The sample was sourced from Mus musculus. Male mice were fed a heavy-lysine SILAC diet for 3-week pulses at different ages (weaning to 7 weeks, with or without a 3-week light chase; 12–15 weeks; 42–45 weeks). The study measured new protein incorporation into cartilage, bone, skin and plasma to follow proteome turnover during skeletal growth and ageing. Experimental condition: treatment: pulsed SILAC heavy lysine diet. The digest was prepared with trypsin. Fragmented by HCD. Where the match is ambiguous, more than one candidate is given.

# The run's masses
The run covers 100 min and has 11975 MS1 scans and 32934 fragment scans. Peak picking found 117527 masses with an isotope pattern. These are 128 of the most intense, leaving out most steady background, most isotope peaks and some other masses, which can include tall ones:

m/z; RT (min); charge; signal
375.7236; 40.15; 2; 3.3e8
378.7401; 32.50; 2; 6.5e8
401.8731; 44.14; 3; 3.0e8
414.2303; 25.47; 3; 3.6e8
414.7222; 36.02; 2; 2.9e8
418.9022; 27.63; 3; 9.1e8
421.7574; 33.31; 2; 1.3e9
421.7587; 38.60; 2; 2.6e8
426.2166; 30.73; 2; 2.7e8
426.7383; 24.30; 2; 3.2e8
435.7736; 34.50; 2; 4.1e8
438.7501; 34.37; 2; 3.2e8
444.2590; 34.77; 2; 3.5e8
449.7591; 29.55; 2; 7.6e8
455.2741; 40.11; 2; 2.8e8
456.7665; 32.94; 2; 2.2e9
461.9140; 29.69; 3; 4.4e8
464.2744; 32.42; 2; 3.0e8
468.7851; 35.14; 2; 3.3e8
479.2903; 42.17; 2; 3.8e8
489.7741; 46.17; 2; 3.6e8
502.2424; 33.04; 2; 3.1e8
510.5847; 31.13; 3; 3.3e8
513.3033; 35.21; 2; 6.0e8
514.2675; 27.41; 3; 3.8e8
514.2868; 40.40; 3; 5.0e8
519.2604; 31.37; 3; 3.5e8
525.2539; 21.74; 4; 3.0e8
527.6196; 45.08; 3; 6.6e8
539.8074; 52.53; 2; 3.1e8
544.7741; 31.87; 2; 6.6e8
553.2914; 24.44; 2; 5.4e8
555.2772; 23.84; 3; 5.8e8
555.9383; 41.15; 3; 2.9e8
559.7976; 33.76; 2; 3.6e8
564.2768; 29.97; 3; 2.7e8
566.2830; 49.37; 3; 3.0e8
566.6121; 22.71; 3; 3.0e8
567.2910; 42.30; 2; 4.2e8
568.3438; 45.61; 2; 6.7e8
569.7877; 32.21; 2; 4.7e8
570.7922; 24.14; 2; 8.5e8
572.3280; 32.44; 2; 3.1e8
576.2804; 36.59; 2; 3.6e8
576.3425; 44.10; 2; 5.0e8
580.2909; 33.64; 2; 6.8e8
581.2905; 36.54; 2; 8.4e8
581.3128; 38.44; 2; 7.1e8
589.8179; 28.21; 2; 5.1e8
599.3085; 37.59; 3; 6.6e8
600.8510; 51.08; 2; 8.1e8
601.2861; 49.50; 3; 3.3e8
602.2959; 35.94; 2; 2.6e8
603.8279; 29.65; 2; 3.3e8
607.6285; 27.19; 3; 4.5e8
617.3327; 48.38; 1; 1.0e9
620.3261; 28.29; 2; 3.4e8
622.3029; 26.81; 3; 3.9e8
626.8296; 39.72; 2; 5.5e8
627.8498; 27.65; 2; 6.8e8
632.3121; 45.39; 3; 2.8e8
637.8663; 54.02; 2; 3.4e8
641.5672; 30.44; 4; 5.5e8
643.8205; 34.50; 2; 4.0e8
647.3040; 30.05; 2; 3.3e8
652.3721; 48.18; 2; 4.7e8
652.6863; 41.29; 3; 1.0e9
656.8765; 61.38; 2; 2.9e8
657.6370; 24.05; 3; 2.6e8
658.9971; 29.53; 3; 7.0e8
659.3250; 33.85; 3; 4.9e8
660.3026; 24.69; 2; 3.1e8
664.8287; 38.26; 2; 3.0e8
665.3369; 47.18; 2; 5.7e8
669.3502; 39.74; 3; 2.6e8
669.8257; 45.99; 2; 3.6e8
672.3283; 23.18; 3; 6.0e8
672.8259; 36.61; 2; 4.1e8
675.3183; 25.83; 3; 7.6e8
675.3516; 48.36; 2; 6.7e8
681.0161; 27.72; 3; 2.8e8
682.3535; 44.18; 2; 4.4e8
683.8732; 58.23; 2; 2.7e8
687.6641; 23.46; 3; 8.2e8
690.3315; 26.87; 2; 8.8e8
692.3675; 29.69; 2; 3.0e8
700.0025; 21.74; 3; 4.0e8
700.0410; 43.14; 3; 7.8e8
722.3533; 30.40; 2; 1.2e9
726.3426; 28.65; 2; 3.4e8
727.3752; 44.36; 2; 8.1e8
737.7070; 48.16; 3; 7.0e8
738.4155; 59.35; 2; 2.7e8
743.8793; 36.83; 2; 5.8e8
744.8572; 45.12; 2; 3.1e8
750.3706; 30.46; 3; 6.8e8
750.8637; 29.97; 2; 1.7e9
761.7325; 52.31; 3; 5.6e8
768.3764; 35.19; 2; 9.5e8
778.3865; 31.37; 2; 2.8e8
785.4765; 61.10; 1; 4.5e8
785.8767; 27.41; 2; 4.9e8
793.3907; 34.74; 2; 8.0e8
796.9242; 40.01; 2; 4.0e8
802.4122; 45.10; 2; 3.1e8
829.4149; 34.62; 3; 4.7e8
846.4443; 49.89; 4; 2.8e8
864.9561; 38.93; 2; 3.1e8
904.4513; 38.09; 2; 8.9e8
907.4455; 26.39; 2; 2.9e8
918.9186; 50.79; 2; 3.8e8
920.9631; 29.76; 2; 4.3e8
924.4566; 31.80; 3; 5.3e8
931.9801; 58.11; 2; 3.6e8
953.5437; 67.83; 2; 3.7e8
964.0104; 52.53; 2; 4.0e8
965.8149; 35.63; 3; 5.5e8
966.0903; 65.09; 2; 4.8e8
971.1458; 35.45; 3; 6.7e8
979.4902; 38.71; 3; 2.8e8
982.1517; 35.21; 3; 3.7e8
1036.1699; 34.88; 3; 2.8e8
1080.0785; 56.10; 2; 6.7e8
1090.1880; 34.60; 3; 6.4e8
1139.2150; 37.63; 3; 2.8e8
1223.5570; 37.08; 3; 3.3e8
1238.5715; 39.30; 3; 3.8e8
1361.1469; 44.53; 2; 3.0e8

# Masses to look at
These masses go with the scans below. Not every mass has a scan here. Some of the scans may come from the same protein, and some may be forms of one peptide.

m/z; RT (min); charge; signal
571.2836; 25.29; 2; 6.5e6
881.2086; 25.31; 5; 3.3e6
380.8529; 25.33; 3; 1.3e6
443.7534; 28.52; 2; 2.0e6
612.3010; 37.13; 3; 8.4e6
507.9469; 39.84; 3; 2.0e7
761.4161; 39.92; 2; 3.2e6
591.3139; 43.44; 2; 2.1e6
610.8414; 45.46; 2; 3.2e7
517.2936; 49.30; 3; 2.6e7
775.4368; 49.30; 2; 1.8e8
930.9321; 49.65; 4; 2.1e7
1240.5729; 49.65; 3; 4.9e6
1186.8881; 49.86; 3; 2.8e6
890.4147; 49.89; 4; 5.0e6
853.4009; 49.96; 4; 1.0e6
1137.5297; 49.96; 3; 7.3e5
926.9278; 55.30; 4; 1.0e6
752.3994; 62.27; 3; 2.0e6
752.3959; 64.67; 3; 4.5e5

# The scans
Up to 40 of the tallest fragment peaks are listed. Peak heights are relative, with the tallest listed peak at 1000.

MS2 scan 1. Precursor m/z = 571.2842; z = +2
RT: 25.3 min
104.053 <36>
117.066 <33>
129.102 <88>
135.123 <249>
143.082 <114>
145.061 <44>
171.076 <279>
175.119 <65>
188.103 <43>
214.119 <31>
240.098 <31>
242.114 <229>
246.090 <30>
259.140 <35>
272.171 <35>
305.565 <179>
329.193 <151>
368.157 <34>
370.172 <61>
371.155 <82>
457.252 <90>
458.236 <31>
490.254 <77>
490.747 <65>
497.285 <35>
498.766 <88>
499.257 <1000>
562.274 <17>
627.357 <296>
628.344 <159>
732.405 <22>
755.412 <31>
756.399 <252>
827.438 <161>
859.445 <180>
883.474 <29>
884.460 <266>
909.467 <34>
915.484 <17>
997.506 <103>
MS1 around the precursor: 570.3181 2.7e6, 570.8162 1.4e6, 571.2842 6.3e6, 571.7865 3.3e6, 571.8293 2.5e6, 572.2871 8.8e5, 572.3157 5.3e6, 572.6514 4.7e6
Labelled peaks: y1 at 175.119 | y4 at 490.254 | y6 at 732.405 | b2 at 246.090 | prec-NH3(2+) at 562.274 | imm M at 104.053
Possible peptides:
* MNYNKLSDR picked at isotope +1, 45%
* other, 55%

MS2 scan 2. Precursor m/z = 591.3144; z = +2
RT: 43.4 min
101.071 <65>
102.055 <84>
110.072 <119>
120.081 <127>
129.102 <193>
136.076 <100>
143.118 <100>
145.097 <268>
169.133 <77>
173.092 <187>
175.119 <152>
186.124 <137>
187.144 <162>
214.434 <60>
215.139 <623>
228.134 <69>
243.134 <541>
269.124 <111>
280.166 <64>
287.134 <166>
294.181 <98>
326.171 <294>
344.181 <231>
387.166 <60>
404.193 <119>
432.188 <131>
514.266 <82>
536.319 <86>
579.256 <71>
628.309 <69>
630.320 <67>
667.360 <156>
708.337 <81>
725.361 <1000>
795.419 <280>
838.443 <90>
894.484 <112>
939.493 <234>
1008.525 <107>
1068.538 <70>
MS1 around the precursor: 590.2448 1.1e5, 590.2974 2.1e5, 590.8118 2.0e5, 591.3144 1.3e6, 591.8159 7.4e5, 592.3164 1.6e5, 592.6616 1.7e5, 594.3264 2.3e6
Labelled peaks: y2 at 294.181 | y4 at 514.266 | y5 at 628.309 | y6 at 725.361 | y7 at 838.443 | y8 at 939.493 | y9 at 1068.538 | b2 at 243.134 | b3 at 344.181 | y1-H2O at 129.102 | y6-NH3 at 708.337 | b3-H2O at 326.171 | a2 at 215.139 | PNG internal at 269.124 | PNGY internal at 432.188 | PNGYF internal at 579.256 | imm E at 102.055 | imm F at 120.081 | imm Y at 136.076
Possible peptides:
* IETIPNGYFK, 99%

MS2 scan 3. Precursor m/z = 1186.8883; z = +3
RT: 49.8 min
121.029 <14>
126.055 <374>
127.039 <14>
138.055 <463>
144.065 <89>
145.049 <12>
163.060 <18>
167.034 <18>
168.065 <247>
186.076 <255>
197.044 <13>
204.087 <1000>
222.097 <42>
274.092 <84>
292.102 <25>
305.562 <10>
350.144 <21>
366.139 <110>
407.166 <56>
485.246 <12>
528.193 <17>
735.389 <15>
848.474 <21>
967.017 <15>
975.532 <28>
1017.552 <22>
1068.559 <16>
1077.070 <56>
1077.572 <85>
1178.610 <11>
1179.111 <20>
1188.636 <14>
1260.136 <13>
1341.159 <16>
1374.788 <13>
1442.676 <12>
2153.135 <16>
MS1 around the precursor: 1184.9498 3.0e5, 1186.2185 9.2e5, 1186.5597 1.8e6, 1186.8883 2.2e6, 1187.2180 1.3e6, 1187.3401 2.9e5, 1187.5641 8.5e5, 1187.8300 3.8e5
Labelled peaks: y4 at 485.246 | y6 at 735.389 | y7 at 848.474 | y12 at 1374.788 | HexNAc fragment oxonium at 138.055 | HexNAc fragment oxonium at 144.065 | HexNAc-2H2O oxonium at 168.065 | HexNAc-H2O oxonium at 186.076 | HexNAc oxonium at 204.087 | HexHexNAc oxonium at 366.139 | Hex2HexNAc oxonium at 528.193 | Y0(2+) at 975.532 | Y1(2+) at 1077.070 | Y2(2+) at 1178.610 | Y1 at 2153.135 | Y1(2+) M+1 at 1077.572 | Y2(2+) M+1 at 1179.111
Possible peptides:
* NSFNISNLLVLHLSHNK, glycosylated (about 1607 Da of glycan, composition uncertain), taking the precursor as the M+2 isotope peak, 90%

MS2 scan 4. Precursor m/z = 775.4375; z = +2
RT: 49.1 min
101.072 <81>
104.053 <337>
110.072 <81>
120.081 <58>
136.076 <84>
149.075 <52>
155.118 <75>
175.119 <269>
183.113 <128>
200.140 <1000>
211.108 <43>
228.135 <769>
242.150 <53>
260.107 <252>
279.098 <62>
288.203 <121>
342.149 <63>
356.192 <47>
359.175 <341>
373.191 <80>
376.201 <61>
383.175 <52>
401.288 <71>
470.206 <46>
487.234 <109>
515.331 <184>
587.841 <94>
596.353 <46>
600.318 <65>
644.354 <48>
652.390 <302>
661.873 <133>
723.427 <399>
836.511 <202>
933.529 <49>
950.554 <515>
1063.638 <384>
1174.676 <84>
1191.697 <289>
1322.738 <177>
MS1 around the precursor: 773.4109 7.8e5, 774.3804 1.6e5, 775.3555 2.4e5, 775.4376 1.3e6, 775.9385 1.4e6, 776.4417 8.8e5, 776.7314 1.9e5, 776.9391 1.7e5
Labelled peaks: y1 at 175.119 | y2 at 288.203 | y3 at 401.288 | y4 at 515.331 | y5 at 652.390 | y6 at 723.427 | y7 at 836.511 | y8 at 950.554 | y9 at 1063.638 | y10 at 1191.697 | y10(2+) at 596.353 | y11 at 1322.738 | y11(2+) at 661.873 | b2 at 228.135 | b3 at 359.175 | b4 at 487.234 | b5 at 600.318 | y8-NH3 at 933.529 | y10-NH3 at 1174.676 | y10-NH3(2+) at 587.841 | b2-NH3 at 211.108 | b3-NH3 at 342.149 | b4-NH3 at 470.206 | a2 at 200.140 | QL internal at 242.150 | MQ internal at 260.107 | QLN internal at 356.192 | LMQ internal at 373.191 | imm Q at 101.072 | imm M at 104.053 | imm H at 110.072
Possible peptides:
* NLMQLNLAHNILR, 99%

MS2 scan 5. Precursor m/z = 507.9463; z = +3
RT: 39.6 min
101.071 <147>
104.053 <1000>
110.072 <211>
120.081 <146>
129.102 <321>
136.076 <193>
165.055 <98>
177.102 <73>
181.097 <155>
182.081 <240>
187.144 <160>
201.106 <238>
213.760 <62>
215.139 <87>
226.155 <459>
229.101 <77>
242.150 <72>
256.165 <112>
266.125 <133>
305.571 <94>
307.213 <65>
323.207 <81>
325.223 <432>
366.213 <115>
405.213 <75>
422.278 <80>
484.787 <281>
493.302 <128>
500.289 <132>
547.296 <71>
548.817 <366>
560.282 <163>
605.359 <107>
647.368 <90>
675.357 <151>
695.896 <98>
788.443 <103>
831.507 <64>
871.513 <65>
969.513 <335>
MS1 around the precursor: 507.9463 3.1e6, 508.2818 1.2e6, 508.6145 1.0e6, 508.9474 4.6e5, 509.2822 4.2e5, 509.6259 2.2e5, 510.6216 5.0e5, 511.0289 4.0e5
Labelled peaks: y1 at 182.081 | y4 at 560.282 | y8 at 969.513 | y11(2+) at 647.368 | y12(2+) at 695.896 | b2 at 229.101 | y3-H2O at 405.213 | a2 at 201.106 | PPK internal at 323.207 | PKV internal at 325.223 | PPKV internal at 422.278 | PQAIH internal at 547.296 | PQAIHQ internal at 675.357 | imm Q at 101.071 | imm M at 104.053 | imm H at 110.072 | imm Y at 136.076
Possible peptides:
* MPPKVPQAIHQLY, 90%

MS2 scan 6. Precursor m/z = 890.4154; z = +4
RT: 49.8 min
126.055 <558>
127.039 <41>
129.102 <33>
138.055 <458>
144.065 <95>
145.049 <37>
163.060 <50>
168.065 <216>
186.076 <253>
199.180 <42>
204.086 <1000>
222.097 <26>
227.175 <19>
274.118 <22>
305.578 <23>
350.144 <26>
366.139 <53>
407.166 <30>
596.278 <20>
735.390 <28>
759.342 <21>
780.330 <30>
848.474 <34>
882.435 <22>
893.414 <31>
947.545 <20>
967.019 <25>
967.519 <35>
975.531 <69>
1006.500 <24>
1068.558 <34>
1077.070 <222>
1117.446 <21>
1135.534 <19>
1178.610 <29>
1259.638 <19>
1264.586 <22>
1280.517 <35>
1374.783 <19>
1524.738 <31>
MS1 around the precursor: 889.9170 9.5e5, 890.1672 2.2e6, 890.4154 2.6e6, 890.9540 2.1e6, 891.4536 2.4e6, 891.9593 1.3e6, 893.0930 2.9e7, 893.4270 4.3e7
Labelled peaks: y6 at 735.390 | y7 at 848.474 | y8 at 947.545 | y12 at 1374.783 | y1-H2O at 129.102 | b7-H2O at 759.342 | HexNAc fragment oxonium at 138.055 | HexNAc fragment oxonium at 144.065 | HexNAc-2H2O oxonium at 168.065 | HexNAc-H2O oxonium at 186.076 | HexNAc oxonium at 204.086 | HexHexNAc oxonium at 366.139 | Y0(2+) at 975.531 | Y1(2+) at 1077.070 | Y2(2+) at 1178.610 | Y3(2+) at 1259.638 | LL-CO internal at 199.180 | LL internal at 227.175
Possible peptides:
* NSFNISNLLVLHLSHNK with an N-glycan of about 1607 Da, composition not settled, taking the precursor as the M+2 isotope peak, 90%

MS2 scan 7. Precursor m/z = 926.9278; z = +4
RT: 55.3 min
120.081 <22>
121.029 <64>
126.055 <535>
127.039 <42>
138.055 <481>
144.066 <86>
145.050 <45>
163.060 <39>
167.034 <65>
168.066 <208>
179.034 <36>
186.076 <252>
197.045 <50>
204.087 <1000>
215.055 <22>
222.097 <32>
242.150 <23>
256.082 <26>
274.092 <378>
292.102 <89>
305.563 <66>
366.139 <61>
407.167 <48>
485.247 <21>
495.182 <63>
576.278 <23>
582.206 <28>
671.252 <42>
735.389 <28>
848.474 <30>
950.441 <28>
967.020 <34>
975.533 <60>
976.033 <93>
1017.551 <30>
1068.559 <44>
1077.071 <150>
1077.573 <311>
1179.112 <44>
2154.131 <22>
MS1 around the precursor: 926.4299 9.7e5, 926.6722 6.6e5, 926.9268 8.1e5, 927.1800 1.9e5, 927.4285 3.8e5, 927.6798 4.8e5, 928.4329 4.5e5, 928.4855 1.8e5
Labelled peaks: y4 at 485.247 | y6 at 735.389 | y7 at 848.474 | b5 at 576.278 | HexNAc fragment oxonium at 138.055 | HexNAc fragment oxonium at 144.066 | HexNAc-2H2O oxonium at 168.066 | HexNAc-H2O oxonium at 186.076 | HexNAc oxonium at 204.087 | HexHexNAc oxonium at 366.139 | Y0(2+) at 975.533 | Y1(2+) at 1077.071 | imm F at 120.081 | Y0(2+) M+1 at 976.033 | Y1(2+) M+1 at 1077.573
Possible peptides:
* NSFNISNLLVLHLSHNK, glycosylated (about 1753 Da of glycan, composition uncertain), taking the precursor as the M+2 isotope peak, 90%

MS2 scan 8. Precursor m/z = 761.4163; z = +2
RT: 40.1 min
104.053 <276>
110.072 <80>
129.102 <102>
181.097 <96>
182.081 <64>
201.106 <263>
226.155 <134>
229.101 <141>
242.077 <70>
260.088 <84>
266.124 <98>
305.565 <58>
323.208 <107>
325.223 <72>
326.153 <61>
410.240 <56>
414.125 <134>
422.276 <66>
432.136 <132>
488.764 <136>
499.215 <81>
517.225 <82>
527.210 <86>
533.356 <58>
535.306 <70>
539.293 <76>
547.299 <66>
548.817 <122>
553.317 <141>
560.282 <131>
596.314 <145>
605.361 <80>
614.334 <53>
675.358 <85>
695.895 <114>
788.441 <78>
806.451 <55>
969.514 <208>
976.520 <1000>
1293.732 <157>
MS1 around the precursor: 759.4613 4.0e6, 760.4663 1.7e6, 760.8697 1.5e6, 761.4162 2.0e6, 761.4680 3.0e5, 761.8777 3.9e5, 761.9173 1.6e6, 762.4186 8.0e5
Same neutral mass as scan 5, in a different charge state and at about the same time. Recurring here: scan 5's b2, y1, y4, y8 and y12(2+).
Labelled peaks: y1 at 182.081 | y4 at 560.282 | y8 at 969.514 | y11 at 1293.732 | y12(2+) at 695.895 | b2 at 229.101 | b3 at 326.153 | b5 at 553.317 | b11(2+) at 614.334 | b5-H2O at 535.306 | a2 at 201.106 | PPK internal at 323.208 | PKV internal at 325.223 | PQAI internal at 410.240 | PPKV internal at 422.276 | PQAIH internal at 547.299 | PQAIHQ internal at 675.358 | imm M at 104.053 | imm H at 110.072
Possible peptides:
* MPPKVPQAIHQLY, 99%

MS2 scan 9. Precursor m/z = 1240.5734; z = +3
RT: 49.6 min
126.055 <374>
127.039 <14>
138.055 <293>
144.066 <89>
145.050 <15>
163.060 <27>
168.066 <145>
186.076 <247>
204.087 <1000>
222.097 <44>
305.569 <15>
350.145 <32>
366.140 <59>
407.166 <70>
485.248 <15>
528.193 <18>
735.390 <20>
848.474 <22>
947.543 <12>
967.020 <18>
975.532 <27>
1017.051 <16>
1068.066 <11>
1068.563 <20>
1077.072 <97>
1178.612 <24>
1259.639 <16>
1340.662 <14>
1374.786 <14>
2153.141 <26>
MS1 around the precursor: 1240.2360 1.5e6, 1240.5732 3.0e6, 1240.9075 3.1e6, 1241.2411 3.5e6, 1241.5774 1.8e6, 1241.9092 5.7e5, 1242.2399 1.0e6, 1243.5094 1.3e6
Labelled peaks: y4 at 485.248 | y6 at 735.390 | y7 at 848.474 | y8 at 947.543 | y12 at 1374.786 | HexNAc fragment oxonium at 138.055 | HexNAc fragment oxonium at 144.066 | HexNAc-2H2O oxonium at 168.066 | HexNAc-H2O oxonium at 186.076 | HexNAc oxonium at 204.087 | HexHexNAc oxonium at 366.140 | Hex2HexNAc oxonium at 528.193 | Y0(2+) at 975.532 | Y1(2+) at 1077.072 | Y2(2+) at 1178.612 | Y3(2+) at 1259.639 | Y4(2+) at 1340.662 | Y1 at 2153.141
Possible peptides:
* NSFNISNLLVLHLSHNK carrying about 1769 Da of N-glycan of unsettled composition, taking the precursor as the M+1 isotope peak, 90%

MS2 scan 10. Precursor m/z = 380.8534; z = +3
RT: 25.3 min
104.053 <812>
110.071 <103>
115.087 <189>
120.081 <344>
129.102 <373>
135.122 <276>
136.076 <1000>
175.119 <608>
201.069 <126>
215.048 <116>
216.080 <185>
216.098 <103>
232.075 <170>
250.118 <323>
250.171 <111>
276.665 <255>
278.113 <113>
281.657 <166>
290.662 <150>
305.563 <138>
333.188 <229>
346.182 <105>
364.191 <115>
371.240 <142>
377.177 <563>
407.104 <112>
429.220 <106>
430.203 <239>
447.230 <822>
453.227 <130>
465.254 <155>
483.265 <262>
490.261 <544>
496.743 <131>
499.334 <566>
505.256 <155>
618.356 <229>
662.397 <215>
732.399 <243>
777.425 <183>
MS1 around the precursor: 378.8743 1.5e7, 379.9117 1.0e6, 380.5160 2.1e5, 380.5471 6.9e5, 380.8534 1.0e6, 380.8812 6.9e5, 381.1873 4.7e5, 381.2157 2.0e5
Labelled peaks: y1 at 175.119 | y3 at 377.177 | y4 at 490.261 | y5 at 618.356 | y6 at 732.399 | y8(2+) at 505.256 | y8-NH3(2+) at 496.743 | imm M at 104.053 | imm Y at 136.076
Possible peptides:
* MNYNKLSDR, 99%

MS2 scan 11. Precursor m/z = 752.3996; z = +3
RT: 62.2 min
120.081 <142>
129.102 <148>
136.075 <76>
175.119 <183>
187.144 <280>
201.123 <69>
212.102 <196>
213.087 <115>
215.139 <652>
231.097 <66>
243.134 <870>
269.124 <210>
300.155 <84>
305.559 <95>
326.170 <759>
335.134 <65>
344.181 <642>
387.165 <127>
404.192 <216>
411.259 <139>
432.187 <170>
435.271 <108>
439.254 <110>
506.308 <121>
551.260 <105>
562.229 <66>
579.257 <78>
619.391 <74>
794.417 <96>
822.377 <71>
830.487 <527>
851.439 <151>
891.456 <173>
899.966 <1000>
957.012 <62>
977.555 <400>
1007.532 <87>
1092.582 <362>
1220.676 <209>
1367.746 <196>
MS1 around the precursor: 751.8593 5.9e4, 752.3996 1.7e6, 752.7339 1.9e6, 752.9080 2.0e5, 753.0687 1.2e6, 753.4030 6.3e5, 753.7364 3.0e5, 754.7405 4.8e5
Compared with scan 2, this peptide measures about 1073.56 Da heavier. Recurring here: that scan's b2 and b3. Moved by the same mass: that scan's y2 to 1367.746 (y11 here).
Labelled peaks: y1 at 175.119 | y3 at 435.271 | y4 at 506.308 | y5 at 619.391 | y7 at 830.487 | y8 at 977.555 | y9 at 1092.582 | y10 at 1220.676 | y11 at 1367.746 | y13(2+) at 794.417 | y14(2+) at 851.439 | y15(2+) at 899.966 | b2 at 243.134 | b3 at 344.181 | y15-NH3(2+) at 891.456 | b3-H2O at 326.170 | b4-H2O at 439.254 | a2 at 215.139 | PN internal at 212.102 | ET-H2O internal at 213.087 | ET internal at 231.097 | PNG internal at 269.124 | NGY internal at 335.134 | PNGY internal at 432.187 | PNGYF internal at 579.257 | imm F at 120.081 | imm Y at 136.075
Possible peptides:
* IETIPNGYFKDFPNLAFIR, 99%

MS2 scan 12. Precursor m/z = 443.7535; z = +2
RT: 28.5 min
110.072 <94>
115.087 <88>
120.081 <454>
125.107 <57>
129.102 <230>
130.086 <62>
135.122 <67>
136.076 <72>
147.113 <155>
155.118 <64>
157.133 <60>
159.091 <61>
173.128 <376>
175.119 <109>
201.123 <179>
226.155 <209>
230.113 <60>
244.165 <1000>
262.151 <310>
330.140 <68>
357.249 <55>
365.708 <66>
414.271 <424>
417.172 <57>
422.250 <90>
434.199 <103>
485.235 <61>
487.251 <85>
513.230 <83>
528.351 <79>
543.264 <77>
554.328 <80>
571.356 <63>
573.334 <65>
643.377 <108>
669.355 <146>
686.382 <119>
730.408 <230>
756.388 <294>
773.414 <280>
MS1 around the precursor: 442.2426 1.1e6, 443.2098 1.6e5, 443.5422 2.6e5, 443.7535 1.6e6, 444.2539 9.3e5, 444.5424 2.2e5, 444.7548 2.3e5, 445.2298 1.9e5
Labelled peaks: y1 at 147.113 | y2 at 244.165 | y3 at 357.249 | y4 at 414.271 | y5 at 571.356 | y6 at 686.382 | y7 at 773.414 | b2 at 201.123 | y1-H2O at 129.102 | y1-NH3 at 130.086 | y2-H2O at 226.155 | y5-NH3 at 554.328 | y6-NH3 at 669.355 | y7-NH3 at 756.388 | b5-NH3 at 513.230 | a2 at 173.128 | DR(cit)G internal at 330.140 | SDR(cit)G internal at 417.172
Possible peptides:
* LSDR(cit)GLPK, 90%

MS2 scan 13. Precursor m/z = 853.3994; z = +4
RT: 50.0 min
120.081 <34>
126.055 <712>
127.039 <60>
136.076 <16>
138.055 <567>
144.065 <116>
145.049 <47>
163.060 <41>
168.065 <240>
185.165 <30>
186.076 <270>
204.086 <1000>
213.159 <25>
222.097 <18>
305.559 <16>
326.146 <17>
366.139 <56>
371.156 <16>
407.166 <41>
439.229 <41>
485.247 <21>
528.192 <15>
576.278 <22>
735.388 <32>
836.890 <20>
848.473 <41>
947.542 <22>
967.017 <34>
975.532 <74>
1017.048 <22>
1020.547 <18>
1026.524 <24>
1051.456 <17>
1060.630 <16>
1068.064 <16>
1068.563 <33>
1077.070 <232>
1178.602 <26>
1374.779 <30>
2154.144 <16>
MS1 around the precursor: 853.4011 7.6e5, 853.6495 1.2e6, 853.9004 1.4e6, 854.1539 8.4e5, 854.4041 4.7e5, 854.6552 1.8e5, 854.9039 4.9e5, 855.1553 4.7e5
Labelled peaks: y4 at 485.247 | y6 at 735.388 | y7 at 848.473 | y8 at 947.542 | y9 at 1060.630 | y12 at 1374.779 | b5 at 576.278 | HexNAc fragment oxonium at 138.055 | HexNAc fragment oxonium at 144.065 | HexNAc-2H2O oxonium at 168.065 | HexNAc-H2O oxonium at 186.076 | HexNAc oxonium at 204.086 | HexHexNAc oxonium at 366.139 | Hex2HexNAc oxonium at 528.192 | Y0(2+) at 975.532 | Y1(2+) at 1077.070 | Y2(2+) at 1178.602 | LV-CO internal at 185.165 | LV internal at 213.159 | imm F at 120.081
Possible peptides:
* NSFN(HexNAc4Hex4)ISNLLVLHLSHNK, 90%

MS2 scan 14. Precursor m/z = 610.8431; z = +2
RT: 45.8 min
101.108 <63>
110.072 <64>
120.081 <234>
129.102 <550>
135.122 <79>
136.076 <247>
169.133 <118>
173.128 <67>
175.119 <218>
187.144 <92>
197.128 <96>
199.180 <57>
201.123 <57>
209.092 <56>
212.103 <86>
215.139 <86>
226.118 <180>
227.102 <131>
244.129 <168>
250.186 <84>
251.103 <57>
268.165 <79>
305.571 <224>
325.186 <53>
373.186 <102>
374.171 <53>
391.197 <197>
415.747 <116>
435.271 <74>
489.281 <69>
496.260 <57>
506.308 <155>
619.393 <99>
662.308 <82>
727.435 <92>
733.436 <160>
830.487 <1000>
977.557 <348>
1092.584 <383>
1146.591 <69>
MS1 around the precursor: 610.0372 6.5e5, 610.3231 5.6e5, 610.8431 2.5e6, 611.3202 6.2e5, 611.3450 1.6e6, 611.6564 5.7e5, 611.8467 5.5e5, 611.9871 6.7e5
Relative to scan 11, the neutral mass is about 1034.51 Da lighter. Shared peaks include that scan's y1, y3, y4, y5, y7, y8 and y9.
Labelled peaks: y1 at 175.119 | y3 at 435.271 | y4 at 506.308 | y5 at 619.393 | y6 at 733.436 | y7 at 830.487 | y7(2+) at 415.747 | y8 at 977.557 | y8(2+) at 489.281 | y9 at 1092.584 | b2 at 244.129 | b3 at 391.197 | b2-H2O at 226.118 | b2-NH3 at 227.102 | b3-H2O at 373.186 | b3-NH3 at 374.171 | a1 at 101.108 | PN internal at 212.103 | PNL internal at 325.186 | imm F at 120.081
Possible peptides:
* KDFPNLAFIR, 99%

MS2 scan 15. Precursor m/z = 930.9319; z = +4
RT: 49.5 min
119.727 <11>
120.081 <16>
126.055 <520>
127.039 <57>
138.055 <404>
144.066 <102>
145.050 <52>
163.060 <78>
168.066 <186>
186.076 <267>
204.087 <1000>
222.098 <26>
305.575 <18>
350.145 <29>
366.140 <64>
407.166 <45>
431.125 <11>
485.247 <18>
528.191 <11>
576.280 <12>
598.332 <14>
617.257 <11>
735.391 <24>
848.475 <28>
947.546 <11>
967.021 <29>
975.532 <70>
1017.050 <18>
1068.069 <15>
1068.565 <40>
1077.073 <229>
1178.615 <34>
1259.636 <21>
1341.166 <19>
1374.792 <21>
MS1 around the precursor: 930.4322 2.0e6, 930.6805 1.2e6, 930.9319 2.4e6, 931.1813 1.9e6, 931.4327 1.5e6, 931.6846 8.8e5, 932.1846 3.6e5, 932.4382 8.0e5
Labelled peaks: y4 at 485.247 | y5 at 598.332 | y6 at 735.391 | y7 at 848.475 | y8 at 947.546 | y12 at 1374.792 | b5 at 576.280 | HexNAc fragment oxonium at 138.055 | HexNAc fragment oxonium at 144.066 | HexNAc-2H2O oxonium at 168.066 | HexNAc-H2O oxonium at 186.076 | HexNAc oxonium at 204.087 | HexHexNAc oxonium at 366.140 | Hex2HexNAc oxonium at 528.191 | Y0(2+) at 975.532 | Y1(2+) at 1077.073 | Y2(2+) at 1178.615 | Y3(2+) at 1259.636 | imm F at 120.081
Possible peptides:
* NSFNISNLLVLHLSHNK with an N-glycan of about 1769 Da, composition not settled, taking the precursor as the M+2 isotope peak, 90%

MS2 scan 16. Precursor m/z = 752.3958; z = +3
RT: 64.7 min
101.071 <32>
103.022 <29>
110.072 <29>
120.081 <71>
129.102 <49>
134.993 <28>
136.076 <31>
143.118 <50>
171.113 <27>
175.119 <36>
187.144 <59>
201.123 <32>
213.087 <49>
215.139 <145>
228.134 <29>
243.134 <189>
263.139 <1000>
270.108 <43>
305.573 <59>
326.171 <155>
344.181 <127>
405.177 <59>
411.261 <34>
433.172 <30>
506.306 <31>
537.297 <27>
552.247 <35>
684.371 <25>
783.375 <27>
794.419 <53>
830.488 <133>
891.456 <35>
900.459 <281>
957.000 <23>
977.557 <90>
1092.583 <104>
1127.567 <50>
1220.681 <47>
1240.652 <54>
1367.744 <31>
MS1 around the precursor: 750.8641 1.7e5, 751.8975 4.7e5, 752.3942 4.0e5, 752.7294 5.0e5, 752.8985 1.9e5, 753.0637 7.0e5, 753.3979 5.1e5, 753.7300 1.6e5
Same precursor as scan 11, but 2 min later. The peaks in common include scan 11's y1, y4, y7, y8, y9, y10, y11 and y13(2+).
Labelled peaks: y1 at 175.119 | y4 at 506.306 | y7 at 830.488 | y8 at 977.557 | y9 at 1092.583 | y10 at 1220.681 | y11 at 1367.744 | y11(2+) at 684.371 | y13(2+) at 794.419 | b2 at 243.134 | b3 at 344.181 | y15-NH3(2+) at 891.456 | b3-H2O at 326.171 | a2 at 215.139 | imm F at 120.081 | imm Y at 136.076
Possible peptides:
* IETIPNGYFKDFPNLAFIR, 90%

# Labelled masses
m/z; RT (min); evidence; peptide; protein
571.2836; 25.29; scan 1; MNYNKLSDR picked at isotope +1 (only a guess); Prelp, if the peptide is right
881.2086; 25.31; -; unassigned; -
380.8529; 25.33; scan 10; MNYNKLSDR; Prelp
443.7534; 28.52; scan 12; LSDR(cit)GLPK; Prelp
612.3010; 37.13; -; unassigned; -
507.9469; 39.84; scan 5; MPPKVPQAIHQLY; Prelp
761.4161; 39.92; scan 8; MPPKVPQAIHQLY; Prelp
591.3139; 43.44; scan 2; IETIPNGYFK; Prelp
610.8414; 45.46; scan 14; KDFPNLAFIR; Prelp
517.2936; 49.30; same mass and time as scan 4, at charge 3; NLMQLNLAHNILR; Prelp
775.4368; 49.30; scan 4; NLMQLNLAHNILR; Prelp
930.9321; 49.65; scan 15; NSFNISNLLVLHLSHNK, glycosylated (about 1769 Da of glycan, composition uncertain), taking the precursor as the M+2 isotope peak; Prelp
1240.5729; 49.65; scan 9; NSFNISNLLVLHLSHNK plus an N-glycan near 1769 Da; its composition is open, taking the precursor as the M+1 isotope peak; Prelp
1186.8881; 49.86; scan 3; NSFNISNLLVLHLSHNK, glycosylated (about 1607 Da of glycan, composition uncertain), taking the precursor as the M+2 isotope peak; Prelp
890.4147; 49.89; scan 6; NSFNISNLLVLHLSHNK plus an N-glycan near 1607 Da; its composition is open, taking the precursor as the M+2 isotope peak; Prelp
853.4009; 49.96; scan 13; NSFN(HexNAc4Hex4)ISNLLVLHLSHNK; Prelp
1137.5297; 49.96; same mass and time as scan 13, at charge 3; NSFN(HexNAc4Hex4)ISNLLVLHLSHNK; Prelp
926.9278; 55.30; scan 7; NSFNISNLLVLHLSHNK plus an N-glycan near 1753 Da; its composition is open, taking the precursor as the M+2 isotope peak; Prelp
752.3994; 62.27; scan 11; IETIPNGYFKDFPNLAFIR; Prelp
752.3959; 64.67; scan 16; IETIPNGYFKDFPNLAFIR; Prelp

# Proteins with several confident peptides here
- Scans 2, 3, 4, 5, 6, 7, 8, 9, 10, 11, 12, 13, 14, 15 and 16: 8 peptides of Prolargin (Prelp, Q9JK53). These scans cover residues 218-230, 232-244 and 250-298 of its 378 residues. Scan 1 may belong here too.